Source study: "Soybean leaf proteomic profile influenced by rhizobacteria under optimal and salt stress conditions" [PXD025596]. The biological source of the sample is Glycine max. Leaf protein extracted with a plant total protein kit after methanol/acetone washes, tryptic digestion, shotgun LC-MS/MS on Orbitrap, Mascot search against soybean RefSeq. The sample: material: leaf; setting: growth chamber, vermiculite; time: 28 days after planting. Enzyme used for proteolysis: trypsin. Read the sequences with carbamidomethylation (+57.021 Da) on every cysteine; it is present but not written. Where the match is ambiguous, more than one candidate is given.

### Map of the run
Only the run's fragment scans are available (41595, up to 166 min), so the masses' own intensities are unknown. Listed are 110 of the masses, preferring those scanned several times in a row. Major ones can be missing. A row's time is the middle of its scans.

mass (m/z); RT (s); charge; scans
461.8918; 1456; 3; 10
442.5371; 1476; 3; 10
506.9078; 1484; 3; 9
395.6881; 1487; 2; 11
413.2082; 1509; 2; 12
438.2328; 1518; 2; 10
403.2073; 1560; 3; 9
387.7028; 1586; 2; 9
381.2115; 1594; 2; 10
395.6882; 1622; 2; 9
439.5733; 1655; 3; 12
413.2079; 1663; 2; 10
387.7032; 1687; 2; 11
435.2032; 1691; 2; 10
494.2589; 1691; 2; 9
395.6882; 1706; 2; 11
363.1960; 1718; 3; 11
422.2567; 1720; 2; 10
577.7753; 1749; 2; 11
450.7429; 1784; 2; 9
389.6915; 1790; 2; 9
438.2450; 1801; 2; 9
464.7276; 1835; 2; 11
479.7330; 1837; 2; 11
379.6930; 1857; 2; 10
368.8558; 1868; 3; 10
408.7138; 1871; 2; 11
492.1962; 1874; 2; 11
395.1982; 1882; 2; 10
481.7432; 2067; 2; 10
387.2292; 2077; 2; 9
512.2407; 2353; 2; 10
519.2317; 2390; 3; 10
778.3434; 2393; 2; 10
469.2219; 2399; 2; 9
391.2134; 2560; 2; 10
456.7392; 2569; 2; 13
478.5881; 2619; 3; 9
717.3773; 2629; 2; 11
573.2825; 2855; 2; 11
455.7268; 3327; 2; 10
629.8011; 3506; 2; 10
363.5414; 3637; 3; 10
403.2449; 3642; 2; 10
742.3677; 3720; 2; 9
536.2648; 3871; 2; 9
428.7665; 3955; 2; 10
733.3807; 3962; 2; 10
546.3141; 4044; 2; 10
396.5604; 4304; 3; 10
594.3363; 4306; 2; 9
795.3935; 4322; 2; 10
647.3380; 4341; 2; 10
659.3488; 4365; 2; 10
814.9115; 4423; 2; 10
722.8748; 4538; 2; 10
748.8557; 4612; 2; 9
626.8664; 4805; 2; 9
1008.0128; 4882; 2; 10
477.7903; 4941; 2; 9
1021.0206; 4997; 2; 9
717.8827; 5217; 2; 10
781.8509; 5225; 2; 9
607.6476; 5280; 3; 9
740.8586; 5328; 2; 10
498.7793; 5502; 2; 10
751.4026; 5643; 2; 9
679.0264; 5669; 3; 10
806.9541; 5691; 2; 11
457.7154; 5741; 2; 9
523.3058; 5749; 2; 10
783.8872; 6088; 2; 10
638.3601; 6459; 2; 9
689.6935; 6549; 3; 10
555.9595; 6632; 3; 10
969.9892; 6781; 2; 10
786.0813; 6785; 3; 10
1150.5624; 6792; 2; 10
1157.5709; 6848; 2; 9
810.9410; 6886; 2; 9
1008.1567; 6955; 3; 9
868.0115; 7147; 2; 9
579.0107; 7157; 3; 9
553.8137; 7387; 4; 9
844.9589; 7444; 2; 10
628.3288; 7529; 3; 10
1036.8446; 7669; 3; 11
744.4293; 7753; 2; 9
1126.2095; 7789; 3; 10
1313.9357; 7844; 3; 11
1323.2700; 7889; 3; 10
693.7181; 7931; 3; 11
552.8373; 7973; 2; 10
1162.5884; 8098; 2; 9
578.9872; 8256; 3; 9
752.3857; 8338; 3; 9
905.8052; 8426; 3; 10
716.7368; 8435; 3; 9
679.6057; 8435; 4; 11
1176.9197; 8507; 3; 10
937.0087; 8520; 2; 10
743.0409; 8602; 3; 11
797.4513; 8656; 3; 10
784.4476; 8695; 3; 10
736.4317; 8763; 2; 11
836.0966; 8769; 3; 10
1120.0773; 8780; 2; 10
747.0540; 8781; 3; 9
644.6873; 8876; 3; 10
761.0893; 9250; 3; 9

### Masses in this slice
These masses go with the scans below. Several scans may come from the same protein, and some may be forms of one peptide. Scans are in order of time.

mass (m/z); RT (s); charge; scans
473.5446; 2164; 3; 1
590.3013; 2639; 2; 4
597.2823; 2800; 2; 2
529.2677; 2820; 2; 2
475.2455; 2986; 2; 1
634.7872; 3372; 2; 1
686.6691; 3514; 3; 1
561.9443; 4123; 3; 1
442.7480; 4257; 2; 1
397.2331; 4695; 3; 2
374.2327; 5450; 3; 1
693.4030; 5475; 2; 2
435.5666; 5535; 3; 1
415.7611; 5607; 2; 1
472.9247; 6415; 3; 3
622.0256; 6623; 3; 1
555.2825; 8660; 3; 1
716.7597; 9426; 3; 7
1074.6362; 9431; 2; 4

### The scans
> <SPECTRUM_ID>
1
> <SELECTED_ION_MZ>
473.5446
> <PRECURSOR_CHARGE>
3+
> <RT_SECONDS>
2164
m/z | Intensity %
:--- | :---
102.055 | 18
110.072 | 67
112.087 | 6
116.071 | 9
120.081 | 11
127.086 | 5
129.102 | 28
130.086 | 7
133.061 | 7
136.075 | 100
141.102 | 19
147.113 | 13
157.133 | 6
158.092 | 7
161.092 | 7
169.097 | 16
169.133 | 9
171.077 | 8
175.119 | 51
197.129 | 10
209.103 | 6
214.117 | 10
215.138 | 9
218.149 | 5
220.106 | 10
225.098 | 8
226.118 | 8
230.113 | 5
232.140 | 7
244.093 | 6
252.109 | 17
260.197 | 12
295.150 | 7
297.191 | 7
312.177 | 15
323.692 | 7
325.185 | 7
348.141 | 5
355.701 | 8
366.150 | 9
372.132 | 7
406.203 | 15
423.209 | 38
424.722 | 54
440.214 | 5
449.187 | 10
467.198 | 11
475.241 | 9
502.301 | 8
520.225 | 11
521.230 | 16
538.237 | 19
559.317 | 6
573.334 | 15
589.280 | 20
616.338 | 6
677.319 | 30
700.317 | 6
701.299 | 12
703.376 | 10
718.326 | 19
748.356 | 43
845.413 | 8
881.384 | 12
Marked peaks: imm. E (102.055), imm. H (110.072), imm. R-NH3 (112.087), imm. Y (136.075), y1-NH3 (158.092), y1 (175.119), b4-H2O++ (225.098), internal EN (244.093), b2 (252.109), y2 (312.177), b3-H2O (348.141), b3 (366.150), b4-H2O (449.187), b4 (467.198), y3 (475.241), b5-H2O (520.225), b5 (538.237), y4 (589.280), y5-H2O (700.317), b6 (701.299), y5 (718.326), y6 (881.384)
Leading candidate: HNNTAYENYHR
Posterior probability: 0.99
Other possibilities: n/a
From: pyruvate decarboxylase (LOC100782747, A0A0R0F259)
Apparently also in the isolation window: VPAGVDSGSR, 2+, precursor 472.74. Ions: b2 (197.129), b4 (325.185), y4 (406.203), y5 (521.230), y7 (677.319), y8 (748.356), y9 (845.413)

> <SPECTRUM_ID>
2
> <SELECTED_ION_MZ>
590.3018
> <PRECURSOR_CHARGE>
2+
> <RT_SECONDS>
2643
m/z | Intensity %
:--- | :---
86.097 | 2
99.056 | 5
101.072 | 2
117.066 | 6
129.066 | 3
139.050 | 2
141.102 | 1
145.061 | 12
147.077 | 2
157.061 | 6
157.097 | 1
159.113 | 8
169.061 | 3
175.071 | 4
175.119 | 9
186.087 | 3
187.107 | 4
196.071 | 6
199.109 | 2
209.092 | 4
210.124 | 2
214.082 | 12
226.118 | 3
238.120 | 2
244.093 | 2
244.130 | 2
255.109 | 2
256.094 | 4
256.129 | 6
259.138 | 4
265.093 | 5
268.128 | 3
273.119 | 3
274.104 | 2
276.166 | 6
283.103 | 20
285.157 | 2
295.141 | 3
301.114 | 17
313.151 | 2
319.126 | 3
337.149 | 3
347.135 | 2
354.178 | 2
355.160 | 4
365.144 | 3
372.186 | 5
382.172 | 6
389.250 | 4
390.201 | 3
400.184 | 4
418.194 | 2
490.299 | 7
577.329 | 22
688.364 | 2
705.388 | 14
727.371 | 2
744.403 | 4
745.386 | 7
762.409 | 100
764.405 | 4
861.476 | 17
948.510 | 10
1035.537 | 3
Marked peaks: imm. L/I (86.097), imm. Q (101.072), a2 (117.066), b2 (145.061), internal SS-CO (147.077), internal SS-H2O (157.061), internal VG (157.097), internal SV-CO (159.113), internal SS (175.071), y1 (175.119), internal GQ (186.087), internal SV (187.107), b3-H2O (214.082), internal SVG-H2O (226.118), internal SVG (244.130), internal GQS-H2O (255.109), y2-NH3 (259.138), internal GQS (273.119), y2 (276.166), internal VGQ (285.157), b4-H2O (301.114), b4 (319.126), internal SVGQ (372.186), y3 (389.250), b5-H2O (400.184), b5 (418.194), y4 (490.299), y5 (577.329), y6-NH3 (688.364), y6 (705.388), y7-H2O (744.403), y7-NH3 (745.386), y7 (762.409), y8 (861.476), y9 (948.510), y10 (1035.537)
Leading candidate: GSSSVGQSTLTR
Posterior probability: 0.99
Other possibilities: n/a
From: Cytochrome b6 (petB, Q2PMQ5)

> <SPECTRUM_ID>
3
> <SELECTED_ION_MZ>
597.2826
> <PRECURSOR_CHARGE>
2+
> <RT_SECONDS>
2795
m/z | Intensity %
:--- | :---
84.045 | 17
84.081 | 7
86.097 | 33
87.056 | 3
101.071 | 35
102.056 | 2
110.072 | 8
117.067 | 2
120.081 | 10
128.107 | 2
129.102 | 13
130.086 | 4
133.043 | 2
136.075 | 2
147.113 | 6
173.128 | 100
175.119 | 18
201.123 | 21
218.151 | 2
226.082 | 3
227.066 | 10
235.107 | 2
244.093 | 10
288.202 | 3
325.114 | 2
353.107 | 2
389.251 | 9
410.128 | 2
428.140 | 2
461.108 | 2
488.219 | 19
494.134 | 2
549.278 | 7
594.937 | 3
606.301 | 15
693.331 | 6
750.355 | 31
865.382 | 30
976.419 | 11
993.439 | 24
Marked peaks: imm. Q-NH3 (84.045), imm. L/I (86.097), imm. Q (101.071), imm. C(cam) (133.043), a2 (173.128), y1 (175.119), b2 (201.123), internal QD (244.093), y2 (288.202), y3 (389.251), y9-H2O++ (488.219), y4 (549.278), y5 (606.301), y6 (693.331), y7 (750.355), y8 (865.382), y9-NH3 (976.419), y9 (993.439)
Leading candidate: SIQDGSGCTIR
Posterior probability: 0.99
Other possibilities: n/a
From: K Homology domain-containing protein (LOC100799901, A0A0R0EX89)

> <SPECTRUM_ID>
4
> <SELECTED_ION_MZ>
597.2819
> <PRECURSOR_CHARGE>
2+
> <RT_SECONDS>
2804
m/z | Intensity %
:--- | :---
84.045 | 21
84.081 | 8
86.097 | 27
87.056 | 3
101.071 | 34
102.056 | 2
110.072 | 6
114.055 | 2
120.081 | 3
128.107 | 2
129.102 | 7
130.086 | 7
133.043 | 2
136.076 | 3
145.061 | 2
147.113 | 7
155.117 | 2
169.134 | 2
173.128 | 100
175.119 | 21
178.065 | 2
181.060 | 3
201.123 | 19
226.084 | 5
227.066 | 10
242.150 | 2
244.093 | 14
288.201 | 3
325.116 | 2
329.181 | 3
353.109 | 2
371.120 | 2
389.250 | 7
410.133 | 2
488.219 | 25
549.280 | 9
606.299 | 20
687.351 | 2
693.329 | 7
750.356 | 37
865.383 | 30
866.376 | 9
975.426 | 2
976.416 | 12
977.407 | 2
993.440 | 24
Same precursor as scan 3 and at about the same time. The peaks in common include scan 3's y2, y3, y4, y5, y6, y7, y8 and y9.
Marked peaks: imm. Q-NH3 (84.045), imm. L/I (86.097), imm. Q (101.071), imm. C(cam) (133.043), internal GS (145.061), a2 (173.128), y1 (175.119), b2 (201.123), internal IQ (242.150), internal QD (244.093), y2 (288.201), b3 (329.181), y3 (389.250), y9-H2O++ (488.219), y4 (549.280), y5 (606.299), y6 (693.329), y7 (750.356), y8 (865.383), y9-H2O (975.426), y9-NH3 (976.416), y9 (993.440)
Leading candidate: SIQDGSGCTIR
Posterior probability: 0.99
Other possibilities: n/a
From: K Homology domain-containing protein (LOC100799901, A0A0R0EX89)

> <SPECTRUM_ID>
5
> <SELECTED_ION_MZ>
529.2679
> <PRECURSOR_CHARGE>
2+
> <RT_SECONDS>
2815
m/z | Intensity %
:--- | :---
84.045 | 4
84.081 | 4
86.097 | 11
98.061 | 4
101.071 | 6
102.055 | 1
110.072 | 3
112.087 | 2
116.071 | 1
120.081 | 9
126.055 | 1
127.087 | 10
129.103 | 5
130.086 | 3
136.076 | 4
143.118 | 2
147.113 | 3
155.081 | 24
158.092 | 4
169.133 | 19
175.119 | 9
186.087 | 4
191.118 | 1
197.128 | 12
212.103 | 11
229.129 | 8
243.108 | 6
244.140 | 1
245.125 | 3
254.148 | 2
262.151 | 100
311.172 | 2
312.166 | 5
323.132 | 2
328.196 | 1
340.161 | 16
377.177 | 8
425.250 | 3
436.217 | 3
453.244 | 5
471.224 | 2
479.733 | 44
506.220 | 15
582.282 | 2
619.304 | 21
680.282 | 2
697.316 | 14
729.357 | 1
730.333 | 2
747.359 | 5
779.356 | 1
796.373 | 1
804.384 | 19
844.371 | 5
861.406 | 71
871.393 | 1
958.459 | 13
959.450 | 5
Marked peaks: imm. E-H2O (84.045), imm. L/I (86.097), imm. Q (101.071), imm. E (102.055), imm. R-NH3 (112.087), internal PG-CO (127.087), internal PG (155.081), y1-NH3 (158.092), a2 (169.133), y1 (175.119), internal GQ (186.087), b2 (197.128), internal PGG (212.103), internal GGQ (243.108), y2-H2O (244.140), y2-NH3 (245.125), b3 (254.148), y2 (262.151), b4 (311.172), internal PGGQ (340.161), y3 (377.177), internal PGGQL (453.244), y9-NH3++ (471.224), y9++ (479.733), y4 (506.220), y5 (619.304), y6-H2O (729.357), y6-NH3 (730.333), y6 (747.359), b8-NH3 (779.356), y7 (804.384), y8-NH3 (844.371), y8 (861.406), y9 (958.459)
Leading candidate: VPGGQLEDSR
Posterior probability: 0.99
Other possibilities: n/a
From: T-complex protein 1 subunit gamma (LOC100813370, I1L3P6)

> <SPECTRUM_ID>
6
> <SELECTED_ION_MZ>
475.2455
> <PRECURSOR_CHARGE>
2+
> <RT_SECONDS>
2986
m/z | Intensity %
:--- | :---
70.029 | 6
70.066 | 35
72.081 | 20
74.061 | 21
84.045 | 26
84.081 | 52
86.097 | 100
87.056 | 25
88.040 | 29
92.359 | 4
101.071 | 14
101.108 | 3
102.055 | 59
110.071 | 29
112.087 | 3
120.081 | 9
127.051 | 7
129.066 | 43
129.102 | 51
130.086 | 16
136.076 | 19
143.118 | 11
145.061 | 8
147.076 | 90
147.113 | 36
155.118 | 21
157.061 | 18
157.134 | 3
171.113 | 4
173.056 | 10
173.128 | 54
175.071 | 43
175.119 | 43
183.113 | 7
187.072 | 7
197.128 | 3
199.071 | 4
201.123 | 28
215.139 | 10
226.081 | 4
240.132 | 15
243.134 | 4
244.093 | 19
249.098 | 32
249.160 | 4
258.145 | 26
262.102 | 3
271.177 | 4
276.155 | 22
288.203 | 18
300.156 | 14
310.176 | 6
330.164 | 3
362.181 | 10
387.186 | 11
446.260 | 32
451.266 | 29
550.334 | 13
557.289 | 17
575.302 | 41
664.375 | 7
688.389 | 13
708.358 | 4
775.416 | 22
Marked peaks: imm. E-H2O (84.045), imm. K-NH3 (84.081), imm. L/I (86.097), imm. K (101.108), imm. E (102.055), y1-H2O (129.102), y1-NH3 (130.086), a2 (147.076), y1 (147.113), b2-H2O (157.061), b2 (175.071), b3-H2O (244.093), y2-H2O (258.145), b3 (262.102), y2 (276.155), internal IEG (300.156), internal SIE (330.164), internal SIEG (387.186), y4 (446.260), y5-H2O (557.289), y5 (575.302), y6 (688.389), y7 (775.416)
Leading candidate: SSSIEGIEK
Posterior probability: 0.99
Other possibilities: n/a
From: T-complex protein 1 subunit gamma (LOC100813370, I1L3P6)

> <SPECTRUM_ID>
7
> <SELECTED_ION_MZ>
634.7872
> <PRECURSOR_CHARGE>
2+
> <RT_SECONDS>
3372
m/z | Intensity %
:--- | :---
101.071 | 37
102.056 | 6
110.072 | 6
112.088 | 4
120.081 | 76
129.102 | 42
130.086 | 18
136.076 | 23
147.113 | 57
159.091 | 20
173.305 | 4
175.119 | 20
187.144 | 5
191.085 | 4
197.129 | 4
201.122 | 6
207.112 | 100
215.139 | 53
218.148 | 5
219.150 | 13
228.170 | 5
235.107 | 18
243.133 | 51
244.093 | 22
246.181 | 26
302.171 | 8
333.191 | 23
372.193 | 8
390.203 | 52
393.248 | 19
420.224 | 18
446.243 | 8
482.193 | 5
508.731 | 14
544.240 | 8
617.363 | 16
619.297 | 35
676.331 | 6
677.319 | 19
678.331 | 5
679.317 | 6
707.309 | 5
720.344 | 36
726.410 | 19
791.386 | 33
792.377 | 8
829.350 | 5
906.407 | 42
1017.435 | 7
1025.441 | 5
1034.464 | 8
Marked peaks: imm. Q (101.071), imm. R-NH3 (112.088), imm. F (120.081), y1 (175.119), a2 (207.112), b2 (235.107), y9-H2O++ (508.731), y5 (619.297), y6 (720.344), y7 (791.386), y8 (906.407), y9-NH3 (1017.435), y9 (1034.464)
Leading candidate: SFQDATGCNIR
Posterior probability: 0.99
Other possibilities: n/a
From: a variant or close relative of K Homology domain-containing protein (LOC100799901, A0A0R0EX89)

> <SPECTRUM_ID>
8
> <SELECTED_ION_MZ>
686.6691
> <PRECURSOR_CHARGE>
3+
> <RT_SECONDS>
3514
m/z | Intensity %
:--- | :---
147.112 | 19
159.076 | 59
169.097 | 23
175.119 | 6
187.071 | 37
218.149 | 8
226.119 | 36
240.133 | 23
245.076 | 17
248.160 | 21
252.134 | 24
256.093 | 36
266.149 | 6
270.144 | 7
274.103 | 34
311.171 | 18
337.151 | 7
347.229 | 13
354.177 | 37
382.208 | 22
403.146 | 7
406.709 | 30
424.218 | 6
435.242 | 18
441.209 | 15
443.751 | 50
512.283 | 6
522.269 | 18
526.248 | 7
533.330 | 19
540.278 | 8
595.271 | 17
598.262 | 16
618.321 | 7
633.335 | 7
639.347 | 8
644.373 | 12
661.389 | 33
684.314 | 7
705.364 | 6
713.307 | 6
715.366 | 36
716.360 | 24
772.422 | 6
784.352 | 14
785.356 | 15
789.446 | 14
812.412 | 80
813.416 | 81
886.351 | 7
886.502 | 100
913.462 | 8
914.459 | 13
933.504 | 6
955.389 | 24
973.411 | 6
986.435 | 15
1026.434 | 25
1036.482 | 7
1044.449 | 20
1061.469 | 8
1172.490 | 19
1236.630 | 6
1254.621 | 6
Marked peaks: y1 (147.112), a2 (159.076), b2 (187.071), internal QP (226.119), y2 (248.160), b3-H2O (256.093), b3 (274.103), y3 (347.229), internal QPQ (354.177), y8-NH3++ (435.242), internal PQQS (441.209), y8++ (443.751), y5 (533.330), internal PQQSV (540.278), internal PQQSVV (639.347), y6 (661.389), y7-NH3 (772.422), y7 (789.446), y8 (886.502), b10-H2O (955.389), b10 (973.411), b11-H2O (1026.434), b11 (1044.449), b12 (1172.490)
Leading candidate: DASMGIHSSSAQPQQSVVTK
Posterior probability: 0.99
Other possibilities: n/a
From: K Homology domain-containing protein (LOC100799901, A0A0R0EX89)

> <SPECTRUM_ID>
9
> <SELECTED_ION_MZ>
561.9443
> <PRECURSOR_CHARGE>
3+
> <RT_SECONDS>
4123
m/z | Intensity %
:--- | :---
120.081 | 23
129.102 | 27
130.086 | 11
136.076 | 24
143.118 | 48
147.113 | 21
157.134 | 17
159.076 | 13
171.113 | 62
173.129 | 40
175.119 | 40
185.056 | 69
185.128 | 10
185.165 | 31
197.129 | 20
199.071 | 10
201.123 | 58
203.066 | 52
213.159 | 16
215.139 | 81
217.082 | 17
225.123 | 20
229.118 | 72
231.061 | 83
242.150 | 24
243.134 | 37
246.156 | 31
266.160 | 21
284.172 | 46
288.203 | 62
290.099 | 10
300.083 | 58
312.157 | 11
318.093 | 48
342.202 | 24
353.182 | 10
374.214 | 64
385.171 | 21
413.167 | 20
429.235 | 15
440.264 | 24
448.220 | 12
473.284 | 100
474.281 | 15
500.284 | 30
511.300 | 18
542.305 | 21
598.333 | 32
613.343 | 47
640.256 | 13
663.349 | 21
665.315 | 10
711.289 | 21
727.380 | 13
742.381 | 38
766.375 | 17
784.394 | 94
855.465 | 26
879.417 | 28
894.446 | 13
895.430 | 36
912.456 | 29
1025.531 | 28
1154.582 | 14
Marked peaks: y1-H2O (129.102), y1-NH3 (130.086), y1 (147.113), a2 (203.066), b2 (231.061), y2-H2O (266.160), y2 (284.172), a3 (290.099), b3-H2O (300.083), b3 (318.093), internal IVE (342.202), b4-H2O (413.167), internal SIVE (429.235), y4 (440.264), y9-NH3++ (448.220), y5 (511.300), y6 (598.333), y7 (727.380), y8 (784.394), y9-H2O (894.446), y9-NH3 (895.430), y9 (912.456), y10 (1025.531), y11 (1154.582)
Leading candidate: DDSIVEIQGESAGVHK
Posterior probability: 0.99
Other possibilities: n/a
From: K Homology domain-containing protein (LOC100799901, A0A0R0EX89)

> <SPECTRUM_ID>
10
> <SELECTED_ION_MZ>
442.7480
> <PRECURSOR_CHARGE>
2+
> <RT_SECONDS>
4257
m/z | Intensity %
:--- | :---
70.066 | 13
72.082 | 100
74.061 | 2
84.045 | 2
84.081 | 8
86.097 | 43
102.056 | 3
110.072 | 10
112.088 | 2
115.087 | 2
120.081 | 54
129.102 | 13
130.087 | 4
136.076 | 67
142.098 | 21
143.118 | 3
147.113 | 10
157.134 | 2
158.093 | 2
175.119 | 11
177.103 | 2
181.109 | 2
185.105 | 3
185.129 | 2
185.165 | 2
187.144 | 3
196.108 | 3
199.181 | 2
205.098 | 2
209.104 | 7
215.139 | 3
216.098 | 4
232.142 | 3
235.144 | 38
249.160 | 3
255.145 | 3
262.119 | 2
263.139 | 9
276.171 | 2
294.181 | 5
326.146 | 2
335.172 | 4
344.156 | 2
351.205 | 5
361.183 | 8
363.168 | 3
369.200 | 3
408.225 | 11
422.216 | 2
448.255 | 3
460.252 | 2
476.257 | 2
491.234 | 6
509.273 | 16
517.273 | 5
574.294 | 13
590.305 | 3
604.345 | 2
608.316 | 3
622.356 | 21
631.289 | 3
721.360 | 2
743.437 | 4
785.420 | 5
Marked peaks: imm. V (72.082), imm. T (74.061), imm. K-NH3 (84.081), imm. L/I (86.097), imm. F (120.081), y1-H2O (129.102), y1-NH3 (130.087), imm. Y (136.076), y1 (147.113), internal GF-CO (177.103), internal LT-CO (187.144), internal GF (205.098), internal LT (215.139), internal TGG (216.098), a2 (235.144), internal GGF (262.119), b2 (263.139), y2-H2O (276.171), y2 (294.181), y3 (351.205), internal TGGF (363.168), y4 (408.225), y5 (509.273), y6-H2O (604.345), y6 (622.356), y7 (785.420)
Leading candidate: VYLTGGFK
Posterior probability: 0.99
Other possibilities: n/a
From: Cytochrome b6 (petB, Q2PMQ5)

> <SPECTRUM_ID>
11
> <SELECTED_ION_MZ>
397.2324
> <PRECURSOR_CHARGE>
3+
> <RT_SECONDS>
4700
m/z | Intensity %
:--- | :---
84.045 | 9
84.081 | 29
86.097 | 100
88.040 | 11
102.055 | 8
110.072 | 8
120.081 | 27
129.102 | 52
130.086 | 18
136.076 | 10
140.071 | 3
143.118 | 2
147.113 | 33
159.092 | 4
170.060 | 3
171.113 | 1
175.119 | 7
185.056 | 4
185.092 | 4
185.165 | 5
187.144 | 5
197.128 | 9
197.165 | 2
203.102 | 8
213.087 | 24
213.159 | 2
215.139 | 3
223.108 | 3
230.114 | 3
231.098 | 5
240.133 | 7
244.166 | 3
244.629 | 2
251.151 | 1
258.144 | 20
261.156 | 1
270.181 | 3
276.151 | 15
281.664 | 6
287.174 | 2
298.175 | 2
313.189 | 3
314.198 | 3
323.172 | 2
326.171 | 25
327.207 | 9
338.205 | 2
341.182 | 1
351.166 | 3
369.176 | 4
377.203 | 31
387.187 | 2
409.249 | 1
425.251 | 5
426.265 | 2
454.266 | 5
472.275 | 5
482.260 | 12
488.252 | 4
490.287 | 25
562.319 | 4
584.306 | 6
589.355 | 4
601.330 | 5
Marked peaks: imm. E-H2O (84.045), imm. K-NH3 (84.081), imm. L/I (86.097), imm. D (88.040), imm. E (102.055), imm. F (120.081), y1-H2O (129.102), y1-NH3 (130.086), y1 (147.113), internal PD-CO (185.092), internal LV-CO (185.165), internal IT-CO (187.144), internal IT-H2O (197.128), internal TE-CO (203.102), internal PD (213.087), internal LV (213.159), internal IT (215.139), internal TE (231.098), b4++ (244.629), y2-H2O (258.144), y2 (276.151), internal PDL (326.171), internal KPD (341.182), y3 (377.203), internal KPDL (454.266), y4-H2O (472.275), b4 (488.252), y4 (490.287), b5-NH3 (584.306), y5 (589.355), b5 (601.330)
Leading candidate: FKPDLVITEK
Posterior probability: 0.99
Other possibilities: n/a
From: T-complex protein 1 subunit gamma (LOC100813370, I1L3P6)

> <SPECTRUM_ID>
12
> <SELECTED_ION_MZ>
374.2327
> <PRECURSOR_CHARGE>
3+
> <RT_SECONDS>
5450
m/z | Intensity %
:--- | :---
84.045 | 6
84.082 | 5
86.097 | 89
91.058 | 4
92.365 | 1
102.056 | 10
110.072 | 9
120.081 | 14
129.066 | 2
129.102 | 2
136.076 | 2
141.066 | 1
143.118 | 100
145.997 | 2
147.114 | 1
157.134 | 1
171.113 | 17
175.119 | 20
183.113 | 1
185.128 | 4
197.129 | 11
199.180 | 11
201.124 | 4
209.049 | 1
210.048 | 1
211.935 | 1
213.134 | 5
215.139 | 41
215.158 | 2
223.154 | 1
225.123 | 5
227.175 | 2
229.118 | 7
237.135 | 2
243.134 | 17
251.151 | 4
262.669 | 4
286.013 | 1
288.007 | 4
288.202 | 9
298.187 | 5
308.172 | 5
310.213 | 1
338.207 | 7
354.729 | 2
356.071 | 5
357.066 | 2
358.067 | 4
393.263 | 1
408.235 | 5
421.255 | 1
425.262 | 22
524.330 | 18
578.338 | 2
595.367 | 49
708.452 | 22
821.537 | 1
Marked peaks: imm. E-H2O (84.045), imm. L/I (86.097), imm. E (102.056), imm. H (110.072), a2 (143.118), internal IA-CO (157.134), b2 (171.113), y1 (175.119), internal IA (185.128), internal LI-CO (199.180), internal VE-CO (201.124), y3++ (213.134), internal EL-CO (215.139), internal HL-CO (223.154), internal EL-H2O (225.123), internal LI (227.175), internal VE (229.118), internal VH (237.135), internal EL (243.134), internal HL (251.151), y4++ (262.669), y2 (288.202), y5++ (298.187), internal AVH (308.172), y6++ (354.729), y3-NH3 (408.235), internal IAVH (421.255), y3 (425.262), y4 (524.330), y5-NH3 (578.338), y5 (595.367), y6 (708.452), y7 (821.537)
Leading candidate: AVELIAVHLR
Posterior probability: 0.99
Other possibilities: n/a
From: K Homology domain-containing protein (LOC100799901, A0A0R0EX89)

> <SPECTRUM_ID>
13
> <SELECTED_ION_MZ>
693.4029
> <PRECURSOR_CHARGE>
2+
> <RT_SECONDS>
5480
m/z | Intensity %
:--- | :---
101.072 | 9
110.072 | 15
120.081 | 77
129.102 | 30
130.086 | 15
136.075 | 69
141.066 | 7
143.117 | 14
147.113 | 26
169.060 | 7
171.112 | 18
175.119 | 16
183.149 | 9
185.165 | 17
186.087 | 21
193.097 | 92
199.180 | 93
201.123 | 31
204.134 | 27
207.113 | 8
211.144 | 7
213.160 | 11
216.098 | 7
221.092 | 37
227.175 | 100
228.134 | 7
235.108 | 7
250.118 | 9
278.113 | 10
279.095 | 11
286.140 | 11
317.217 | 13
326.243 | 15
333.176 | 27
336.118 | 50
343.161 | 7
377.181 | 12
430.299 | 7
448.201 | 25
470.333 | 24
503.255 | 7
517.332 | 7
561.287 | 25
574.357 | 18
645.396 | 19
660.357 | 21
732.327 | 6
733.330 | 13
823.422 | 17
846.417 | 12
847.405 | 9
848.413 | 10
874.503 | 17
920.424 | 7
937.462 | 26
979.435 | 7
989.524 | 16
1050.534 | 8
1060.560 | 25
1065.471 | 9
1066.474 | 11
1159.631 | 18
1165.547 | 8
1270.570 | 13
Marked peaks: imm. Q (101.072), y1-H2O (129.102), y1-NH3 (130.086), y1 (147.113), a2 (199.180), y2 (204.134), internal AGS (216.098), b2 (227.175), internal VAD (286.140), y3 (317.217), b3 (326.243), y4 (430.299), y5 (517.332), y6 (574.357), y7 (645.396), y9 (874.503), y10 (989.524), y11 (1060.560), y12 (1159.631)
Leading candidate: LLVADTQAGSLIGK
Posterior probability: 0.99
Other possibilities: n/a
From: K Homology domain-containing protein (LOC100799901, A0A0R0EX89)

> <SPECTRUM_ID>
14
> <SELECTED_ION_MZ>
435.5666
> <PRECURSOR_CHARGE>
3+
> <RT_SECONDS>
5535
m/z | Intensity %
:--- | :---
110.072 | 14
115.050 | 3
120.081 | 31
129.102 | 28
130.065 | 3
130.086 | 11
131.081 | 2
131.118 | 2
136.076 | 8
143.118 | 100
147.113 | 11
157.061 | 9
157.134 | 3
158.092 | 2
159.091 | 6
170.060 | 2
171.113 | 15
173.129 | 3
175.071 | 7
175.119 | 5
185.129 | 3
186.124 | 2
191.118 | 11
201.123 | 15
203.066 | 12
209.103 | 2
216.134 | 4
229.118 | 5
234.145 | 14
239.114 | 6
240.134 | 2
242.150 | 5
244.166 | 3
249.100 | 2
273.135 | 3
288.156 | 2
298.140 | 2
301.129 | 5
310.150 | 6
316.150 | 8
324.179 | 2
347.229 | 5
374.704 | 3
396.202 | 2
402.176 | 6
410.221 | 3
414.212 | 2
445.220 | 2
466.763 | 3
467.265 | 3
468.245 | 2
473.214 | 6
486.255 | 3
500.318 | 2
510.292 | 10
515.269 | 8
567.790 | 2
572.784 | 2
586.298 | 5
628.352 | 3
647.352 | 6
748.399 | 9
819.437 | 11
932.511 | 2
Marked peaks: imm. H (110.072), y1-H2O (129.102), y1-NH3 (130.086), imm. Y (136.076), a2 (143.118), y1 (147.113), internal LA-CO (157.134), b2 (171.113), internal LS-CO (173.129), internal SD-CO (175.071), internal LA (185.129), internal LS (201.123), internal SD (203.066), y2-H2O (216.134), internal DL (229.118), y2 (234.145), internal TH (239.114), b3-H2O (240.134), internal HY-CO (273.135), internal LSD-H2O (298.140), internal HY (301.129), internal ATH (310.150), internal LSD (316.150), y5++ (324.179), y3 (347.229), y6++ (374.704), internal THY (402.176), y7++ (410.221), internal HYL (414.212), y8++ (466.763), y8++ iso1 (467.265), b5-H2O (468.245), internal ATHY (473.214), b5 (486.255), y4 (510.292), y9-H2O++ (515.269), y10++ (567.790), y5 (647.352), y6 (748.399), y7 (819.437), y8 (932.511)
Leading candidate: GLSDLATHYLSK
Posterior probability: 0.99
Other possibilities: n/a
From: T-complex protein 1 subunit gamma (LOC100813370, I1L3P6)

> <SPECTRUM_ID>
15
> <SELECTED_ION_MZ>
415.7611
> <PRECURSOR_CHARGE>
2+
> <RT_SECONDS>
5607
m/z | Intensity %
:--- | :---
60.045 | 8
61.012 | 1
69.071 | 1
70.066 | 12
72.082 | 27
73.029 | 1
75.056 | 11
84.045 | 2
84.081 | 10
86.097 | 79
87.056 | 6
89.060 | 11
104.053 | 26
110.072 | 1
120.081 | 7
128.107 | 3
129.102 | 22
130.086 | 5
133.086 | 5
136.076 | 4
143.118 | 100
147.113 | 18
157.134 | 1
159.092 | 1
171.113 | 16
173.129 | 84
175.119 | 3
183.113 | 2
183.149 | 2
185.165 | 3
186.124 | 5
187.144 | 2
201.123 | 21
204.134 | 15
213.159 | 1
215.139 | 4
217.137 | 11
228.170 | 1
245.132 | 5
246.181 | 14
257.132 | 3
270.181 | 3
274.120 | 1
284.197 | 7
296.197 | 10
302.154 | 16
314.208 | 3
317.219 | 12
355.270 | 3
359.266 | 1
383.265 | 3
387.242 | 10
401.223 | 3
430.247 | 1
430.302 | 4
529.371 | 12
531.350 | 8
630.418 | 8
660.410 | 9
Marked peaks: imm. V (72.082), imm. K-NH3 (84.081), imm. L/I (86.097), imm. M (104.053), y1-H2O (129.102), y1-NH3 (130.086), a2 (143.118), y1 (147.113), b2 (171.113), internal LV-CO (185.165), internal LV (213.159), internal IM-CO (217.137), y2-H2O (228.170), internal IM (245.132), y2 (246.181), internal GLV (270.181), internal LGL (284.197), b3 (302.154), y3 (359.266), internal LGLV (383.265), y5 (529.371), y6 (660.410)
Leading candidate: GIMLGLVK
Posterior probability: 0.50
Other possibilities: GLMIGIVK 0.50
I/L variants: identical fragment masses.
From: T-complex protein 1 subunit gamma (LOC100813370, I1L3P6)

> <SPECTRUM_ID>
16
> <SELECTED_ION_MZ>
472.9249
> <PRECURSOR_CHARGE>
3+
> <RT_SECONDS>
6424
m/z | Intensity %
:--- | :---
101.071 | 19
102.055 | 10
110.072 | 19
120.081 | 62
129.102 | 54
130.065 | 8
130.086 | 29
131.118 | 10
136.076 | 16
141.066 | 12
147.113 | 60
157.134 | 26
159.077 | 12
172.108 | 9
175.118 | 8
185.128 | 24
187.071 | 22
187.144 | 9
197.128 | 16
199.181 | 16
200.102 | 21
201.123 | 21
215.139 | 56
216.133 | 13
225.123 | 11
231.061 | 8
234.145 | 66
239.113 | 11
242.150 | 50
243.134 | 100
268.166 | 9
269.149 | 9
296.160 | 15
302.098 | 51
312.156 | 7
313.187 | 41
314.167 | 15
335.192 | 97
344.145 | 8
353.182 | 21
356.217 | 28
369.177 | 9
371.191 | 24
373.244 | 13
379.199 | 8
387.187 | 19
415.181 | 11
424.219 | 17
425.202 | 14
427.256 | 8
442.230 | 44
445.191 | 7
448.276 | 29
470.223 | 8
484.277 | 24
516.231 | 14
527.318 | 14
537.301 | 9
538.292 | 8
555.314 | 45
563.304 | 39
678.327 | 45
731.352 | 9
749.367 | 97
Marked peaks: imm. Q (101.071), imm. E (102.055), y1-H2O (129.102), y1-NH3 (130.086), y1 (147.113), internal AI-CO (157.134), internal AD-CO (159.077), internal QA-CO (172.108), internal AI (185.128), internal AD (187.071), internal QA (200.102), a2 (215.139), y2-H2O (216.133), b2-H2O (225.123), internal DD (231.061), y2 (234.145), internal IQ (242.150), b2 (243.134), internal ADD (302.098), internal IQA (313.187), y3 (335.192), internal DDI (344.145), internal EIQ-H2O (353.182), b3 (356.217), internal EIQ (371.191), internal IADD (415.181), internal EIQA (442.230), internal DDIT (445.191), y4 (448.276), b4 (484.277), a5 (527.318), b5-H2O (537.301), b5-NH3 (538.292), b5 (555.314), y5 (563.304), y6 (678.327), y7-H2O (731.352), y7 (749.367)
Leading candidate: LEIQAIADDITSK
Posterior probability: 0.99
Other possibilities: n/a
From: Cytochrome b6 (petB, Q2PMQ5)

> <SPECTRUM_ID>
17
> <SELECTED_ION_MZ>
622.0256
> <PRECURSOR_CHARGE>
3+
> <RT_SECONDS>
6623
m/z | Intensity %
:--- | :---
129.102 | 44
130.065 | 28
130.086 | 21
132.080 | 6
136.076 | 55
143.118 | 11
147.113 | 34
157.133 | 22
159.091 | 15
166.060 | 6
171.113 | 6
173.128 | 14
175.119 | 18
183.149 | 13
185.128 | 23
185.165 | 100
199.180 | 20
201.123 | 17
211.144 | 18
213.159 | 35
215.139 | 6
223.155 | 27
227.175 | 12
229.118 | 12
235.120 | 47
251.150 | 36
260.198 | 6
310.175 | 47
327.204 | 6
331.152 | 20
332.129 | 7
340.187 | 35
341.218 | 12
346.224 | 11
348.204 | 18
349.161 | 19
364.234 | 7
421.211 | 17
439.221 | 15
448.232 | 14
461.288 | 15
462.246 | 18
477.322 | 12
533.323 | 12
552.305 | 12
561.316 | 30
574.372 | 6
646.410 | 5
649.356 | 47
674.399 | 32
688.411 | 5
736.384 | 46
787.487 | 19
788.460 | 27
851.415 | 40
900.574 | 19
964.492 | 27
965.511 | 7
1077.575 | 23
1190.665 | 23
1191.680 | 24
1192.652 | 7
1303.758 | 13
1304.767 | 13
Marked peaks: y1-H2O (129.102), y1-NH3 (130.086), imm. Y (136.076), y1 (147.113), internal PL-CO (183.149), a2 (185.165), internal II-CO (199.180), internal LD-CO (201.123), internal PL (211.144), b2 (213.159), internal HI-CO (223.155), internal II (227.175), internal LD (229.118), internal PH (235.120), internal HI (251.150), y2 (310.175), b3 (327.204), internal PLE (340.187), internal PHI (348.204), internal NPH (349.161), internal HII (364.234), y3-H2O (421.211), y3 (439.221), internal VNPH (448.232), internal PHII (461.288), internal NPHI (462.246), internal HIIL (477.322), a5 (533.323), y4 (552.305), b5 (561.316), internal PHIIL (574.372), y5 (649.356), b6 (674.399), y6 (736.384), b7 (787.487), y7 (851.415), b8 (900.574), y8 (964.492), y9 (1077.575), y10 (1190.665), y11 (1303.758), y11 iso1 (1304.767)
Leading candidate: IVNPHIILLDSPLEYK
Posterior probability: 0.99
Other possibilities: n/a
From: T-complex protein 1 subunit gamma (LOC100813370, I1L3P6)

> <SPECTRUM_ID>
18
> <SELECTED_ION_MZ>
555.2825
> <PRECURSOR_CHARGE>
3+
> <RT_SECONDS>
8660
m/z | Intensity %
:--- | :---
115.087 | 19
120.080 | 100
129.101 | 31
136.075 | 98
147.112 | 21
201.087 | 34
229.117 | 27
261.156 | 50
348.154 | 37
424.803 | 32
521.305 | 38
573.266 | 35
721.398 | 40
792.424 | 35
Marked peaks: imm. F (120.080), y1-H2O (129.101), y1 (147.112), internal EA (201.087), internal VE (229.117), y2 (261.156), internal AEF (348.154), y4 (521.305), b6 (573.266), y6 (721.398), y7 (792.424)
Leading candidate: MGLEAAVEAAAEFLNK
Posterior probability: 0.90
Other possibilities: n/a
From: pyruvate decarboxylase (LOC100782747, A0A0R0F259)

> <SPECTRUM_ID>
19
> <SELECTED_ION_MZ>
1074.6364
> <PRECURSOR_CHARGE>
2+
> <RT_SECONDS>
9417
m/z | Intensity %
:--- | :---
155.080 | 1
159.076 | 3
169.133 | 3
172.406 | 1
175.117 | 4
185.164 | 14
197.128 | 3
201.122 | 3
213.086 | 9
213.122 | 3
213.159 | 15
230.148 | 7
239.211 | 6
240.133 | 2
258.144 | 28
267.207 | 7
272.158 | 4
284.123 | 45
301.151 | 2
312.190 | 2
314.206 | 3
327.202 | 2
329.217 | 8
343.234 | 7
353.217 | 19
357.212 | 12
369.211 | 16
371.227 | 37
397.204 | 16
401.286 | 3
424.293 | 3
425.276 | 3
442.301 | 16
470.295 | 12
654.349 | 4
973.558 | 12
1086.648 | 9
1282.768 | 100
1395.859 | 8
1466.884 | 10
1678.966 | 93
Marked peaks: internal TG (159.076), internal VP-CO (169.133), y1 (175.117), a2 (185.164), internal VP (197.128), internal VT (201.122), internal PD (213.086), b2 (213.159), internal VTG-H2O (240.133), internal VTG (258.144), internal PDA (284.123), b3 (314.206), a4 (343.234), b4-H2O (353.217), internal VTGV (357.212), b4 (371.227), internal PDAI (397.204), y3 (401.286), a5 (442.301), b5 (470.295), y9 (973.558), y10 (1086.648), y12 (1282.768), y13 (1395.859), y14 (1466.884), y16 (1678.966)
Leading candidate: IVTGVPDAIPVIGSSLVELLR
Posterior probability: 0.99
Other possibilities: n/a
From: Cytochrome b6 (petB, Q2PMQ5)

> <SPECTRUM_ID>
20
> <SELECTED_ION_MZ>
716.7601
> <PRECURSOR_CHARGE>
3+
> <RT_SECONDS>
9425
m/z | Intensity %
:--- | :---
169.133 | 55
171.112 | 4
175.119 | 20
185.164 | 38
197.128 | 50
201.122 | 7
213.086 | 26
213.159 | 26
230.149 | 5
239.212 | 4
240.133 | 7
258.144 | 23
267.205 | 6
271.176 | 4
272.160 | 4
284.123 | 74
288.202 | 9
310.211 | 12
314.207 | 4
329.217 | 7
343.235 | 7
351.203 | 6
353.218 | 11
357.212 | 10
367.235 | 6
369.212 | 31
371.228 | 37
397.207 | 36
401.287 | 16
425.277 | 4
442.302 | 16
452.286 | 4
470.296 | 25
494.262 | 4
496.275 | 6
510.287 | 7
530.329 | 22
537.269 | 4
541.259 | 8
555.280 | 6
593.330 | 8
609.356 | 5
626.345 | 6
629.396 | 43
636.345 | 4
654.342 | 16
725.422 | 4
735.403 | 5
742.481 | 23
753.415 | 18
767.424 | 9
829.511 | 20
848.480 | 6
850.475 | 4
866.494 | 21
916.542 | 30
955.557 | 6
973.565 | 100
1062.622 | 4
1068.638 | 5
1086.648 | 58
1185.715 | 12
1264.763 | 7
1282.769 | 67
Same neutral mass as scan 19, at another charge and at about the same time. Shared peaks include that scan's b3, b4, b5, y1, y3, y9, y10 and y12.
Marked peaks: internal VP-CO (169.133), internal IG (171.112), y1 (175.119), a2 (185.164), internal VP (197.128), internal VT (201.122), internal PD (213.086), b2 (213.159), internal VTG-H2O (240.133), internal VTG (258.144), y2-NH3 (271.176), internal PDA (284.123), y2 (288.202), internal IPV (310.211), b3 (314.207), a4 (343.235), b4-H2O (353.218), internal VTGV (357.212), internal PVIG (367.235), b4 (371.228), internal PDAI (397.207), y3 (401.287), a5 (442.302), b5-H2O (452.286), b5 (470.296), internal PDAIP (494.262), y4 (530.329), internal PDAIPV (593.330), y5 (629.396), a8 (725.422), b8-H2O (735.403), y6 (742.481), b8 (753.415), y7 (829.511), b9-H2O (848.480), b9 (866.494), y8 (916.542), y9-H2O (955.557), y9 (973.565), b11 (1062.622), y10-H2O (1068.638), y10 (1086.648), y11 (1185.715), y12-H2O (1264.763), y12 (1282.769)
Leading candidate: IVTGVPDAIPVIGSSLVELLR
Posterior probability: 0.99
Other possibilities: n/a
From: Cytochrome b6 (petB, Q2PMQ5)

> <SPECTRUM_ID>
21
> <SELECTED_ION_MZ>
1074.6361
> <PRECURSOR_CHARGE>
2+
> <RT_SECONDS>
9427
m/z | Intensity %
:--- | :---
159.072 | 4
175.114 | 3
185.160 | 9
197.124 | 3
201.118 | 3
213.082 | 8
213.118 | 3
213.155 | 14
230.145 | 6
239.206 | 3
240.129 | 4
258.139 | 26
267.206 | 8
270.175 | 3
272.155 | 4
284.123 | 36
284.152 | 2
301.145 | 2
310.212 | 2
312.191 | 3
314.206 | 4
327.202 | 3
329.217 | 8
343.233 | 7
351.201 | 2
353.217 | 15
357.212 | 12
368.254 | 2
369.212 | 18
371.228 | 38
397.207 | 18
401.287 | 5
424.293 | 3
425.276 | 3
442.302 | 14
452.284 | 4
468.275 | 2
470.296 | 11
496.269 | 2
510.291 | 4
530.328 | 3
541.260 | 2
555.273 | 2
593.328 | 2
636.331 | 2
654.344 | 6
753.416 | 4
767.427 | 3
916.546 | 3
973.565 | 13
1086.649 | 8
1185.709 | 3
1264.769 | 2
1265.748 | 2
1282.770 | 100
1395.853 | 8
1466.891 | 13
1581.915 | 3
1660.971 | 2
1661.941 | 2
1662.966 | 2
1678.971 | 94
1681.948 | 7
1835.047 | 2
Same precursor as scan 19 and at about the same time. Shared peaks include that scan's b5, y3, y9, y10, y12, y13, y14 and y16.
Marked peaks: internal PDA (284.123), internal IPV (310.212), b3 (314.206), a4 (343.233), b4-H2O (353.217), internal VTGV (357.212), b4 (371.228), internal PDAI (397.207), y3 (401.287), a5 (442.302), b5-H2O (452.284), b5 (470.296), y4 (530.328), internal PDAIPV (593.328), b8 (753.416), y8 (916.546), y9 (973.565), y10 (1086.649), y11 (1185.709), y12-H2O (1264.769), y12-NH3 (1265.748), y12 (1282.770), y13 (1395.853), y14 (1466.891), y15 (1581.915), y16-H2O (1660.971), y16-NH3 (1661.941), y16 (1678.971), y18 (1835.047)
Leading candidate: IVTGVPDAIPVIGSSLVELLR
Posterior probability: 0.99
Other possibilities: n/a
From: Cytochrome b6 (petB, Q2PMQ5)

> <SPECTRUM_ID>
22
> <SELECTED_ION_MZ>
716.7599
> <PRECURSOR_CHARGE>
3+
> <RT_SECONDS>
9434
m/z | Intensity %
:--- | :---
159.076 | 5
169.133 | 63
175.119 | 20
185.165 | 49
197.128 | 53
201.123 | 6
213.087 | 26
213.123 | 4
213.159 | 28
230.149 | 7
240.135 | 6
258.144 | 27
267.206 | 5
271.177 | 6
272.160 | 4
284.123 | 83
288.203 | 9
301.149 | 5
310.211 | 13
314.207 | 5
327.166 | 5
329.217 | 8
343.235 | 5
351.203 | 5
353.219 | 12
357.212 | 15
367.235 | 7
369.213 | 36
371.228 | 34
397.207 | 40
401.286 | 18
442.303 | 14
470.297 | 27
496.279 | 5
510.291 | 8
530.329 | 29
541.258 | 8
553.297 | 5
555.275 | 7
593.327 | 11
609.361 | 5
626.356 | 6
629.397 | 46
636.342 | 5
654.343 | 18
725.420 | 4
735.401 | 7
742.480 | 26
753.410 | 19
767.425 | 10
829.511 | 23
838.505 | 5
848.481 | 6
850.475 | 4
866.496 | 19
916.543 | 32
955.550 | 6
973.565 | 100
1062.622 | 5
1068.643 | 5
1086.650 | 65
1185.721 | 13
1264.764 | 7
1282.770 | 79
The same neutral mass as scan 21, at another charge and at about the same time. Shared peaks include that scan's b8, y3, y4, y8, y9, y10, y11 and y12.
Marked peaks: internal TG (159.076), internal VP-CO (169.133), y1 (175.119), a2 (185.165), internal VP (197.128), internal VT (201.123), internal PD (213.087), b2 (213.159), internal VTG-H2O (240.135), internal VTG (258.144), y2-NH3 (271.177), internal PDA (284.123), y2 (288.203), internal IPV (310.211), b3 (314.207), a4 (343.235), b4-H2O (353.219), internal VTGV (357.212), internal PVIG (367.235), b4 (371.228), internal PDAI (397.207), y3 (401.286), a5 (442.303), b5 (470.297), y4 (530.329), internal PDAIPV (593.327), y5 (629.397), a8 (725.420), b8-H2O (735.401), y6 (742.480), b8 (753.410), y7 (829.511), a9 (838.505), b9-H2O (848.481), b9 (866.496), y8 (916.543), y9-H2O (955.550), y9 (973.565), b11 (1062.622), y10-H2O (1068.643), y10 (1086.650), y11 (1185.721), y12-H2O (1264.764), y12 (1282.770)
Leading candidate: IVTGVPDAIPVIGSSLVELLR
Posterior probability: 0.99
Other possibilities: n/a
From: Cytochrome b6 (petB, Q2PMQ5)

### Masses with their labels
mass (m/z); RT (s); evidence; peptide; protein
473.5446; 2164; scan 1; HNNTAYENYHR; pyruvate decarboxylase (A0A0R0F259)
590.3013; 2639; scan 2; GSSSVGQSTLTR; petB
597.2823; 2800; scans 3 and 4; SIQDGSGCTIR; K Homology domain-containing protein (A0A0R0EX89)
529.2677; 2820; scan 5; VPGGQLEDSR; T-complex protein 1 subunit gamma (I1L3P6)
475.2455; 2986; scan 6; SSSIEGIEK; T-complex protein 1 subunit gamma (I1L3P6)
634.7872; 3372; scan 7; SFQDATGCNIR; a variant or close relative of K Homology domain-containing protein (A0A0R0EX89)
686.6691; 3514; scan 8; DASMGIHSSSAQPQQSVVTK; K Homology domain-containing protein (A0A0R0EX89)
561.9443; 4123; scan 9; DDSIVEIQGESAGVHK; K Homology domain-containing protein (A0A0R0EX89)
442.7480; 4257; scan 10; VYLTGGFK; petB
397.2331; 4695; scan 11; FKPDLVITEK; T-complex protein 1 subunit gamma (I1L3P6)
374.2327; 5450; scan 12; AVELIAVHLR; K Homology domain-containing protein (A0A0R0EX89)
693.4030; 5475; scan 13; LLVADTQAGSLIGK; K Homology domain-containing protein (A0A0R0EX89)
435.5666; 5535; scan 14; GLSDLATHYLSK; T-complex protein 1 subunit gamma (I1L3P6)
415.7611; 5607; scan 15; GIMLGLVK (I or L uncertain); T-complex protein 1 subunit gamma (I1L3P6)
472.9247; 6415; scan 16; LEIQAIADDITSK; petB
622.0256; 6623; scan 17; IVNPHIILLDSPLEYK; T-complex protein 1 subunit gamma (I1L3P6)
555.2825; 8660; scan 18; MGLEAAVEAAAEFLNK; pyruvate decarboxylase (A0A0R0F259)
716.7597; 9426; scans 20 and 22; IVTGVPDAIPVIGSSLVELLR; petB
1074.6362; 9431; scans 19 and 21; IVTGVPDAIPVIGSSLVELLR; petB

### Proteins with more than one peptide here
- Scans 1 and 18: 2 peptides of pyruvate decarboxylase (LOC100782747, A0A0R0F259). These scans cover residues 238-253 and 383-393 of its 608 residues.
- Scans 2, 10, 16, 19, 20, 21 and 22: 4 peptides of Cytochrome b6 (petB, Q2PMQ5). These scans cover residues 12-24, 104-111 and 150-182 of its 215 residues.
- Scans 3, 4, 7, 8, 9, 12 and 13: 6 peptides of K Homology domain-containing protein (LOC100799901, A0A0R0EX89) or of its close relatives.
- Scans 5, 6, 11, 14, 15 and 17: 6 peptides of T-complex protein 1 subunit gamma (LOC100813370, I1L3P6). These scans cover residues 147-154, 202-211, 232-247, 284-305 and 425-433 of its 554 residues.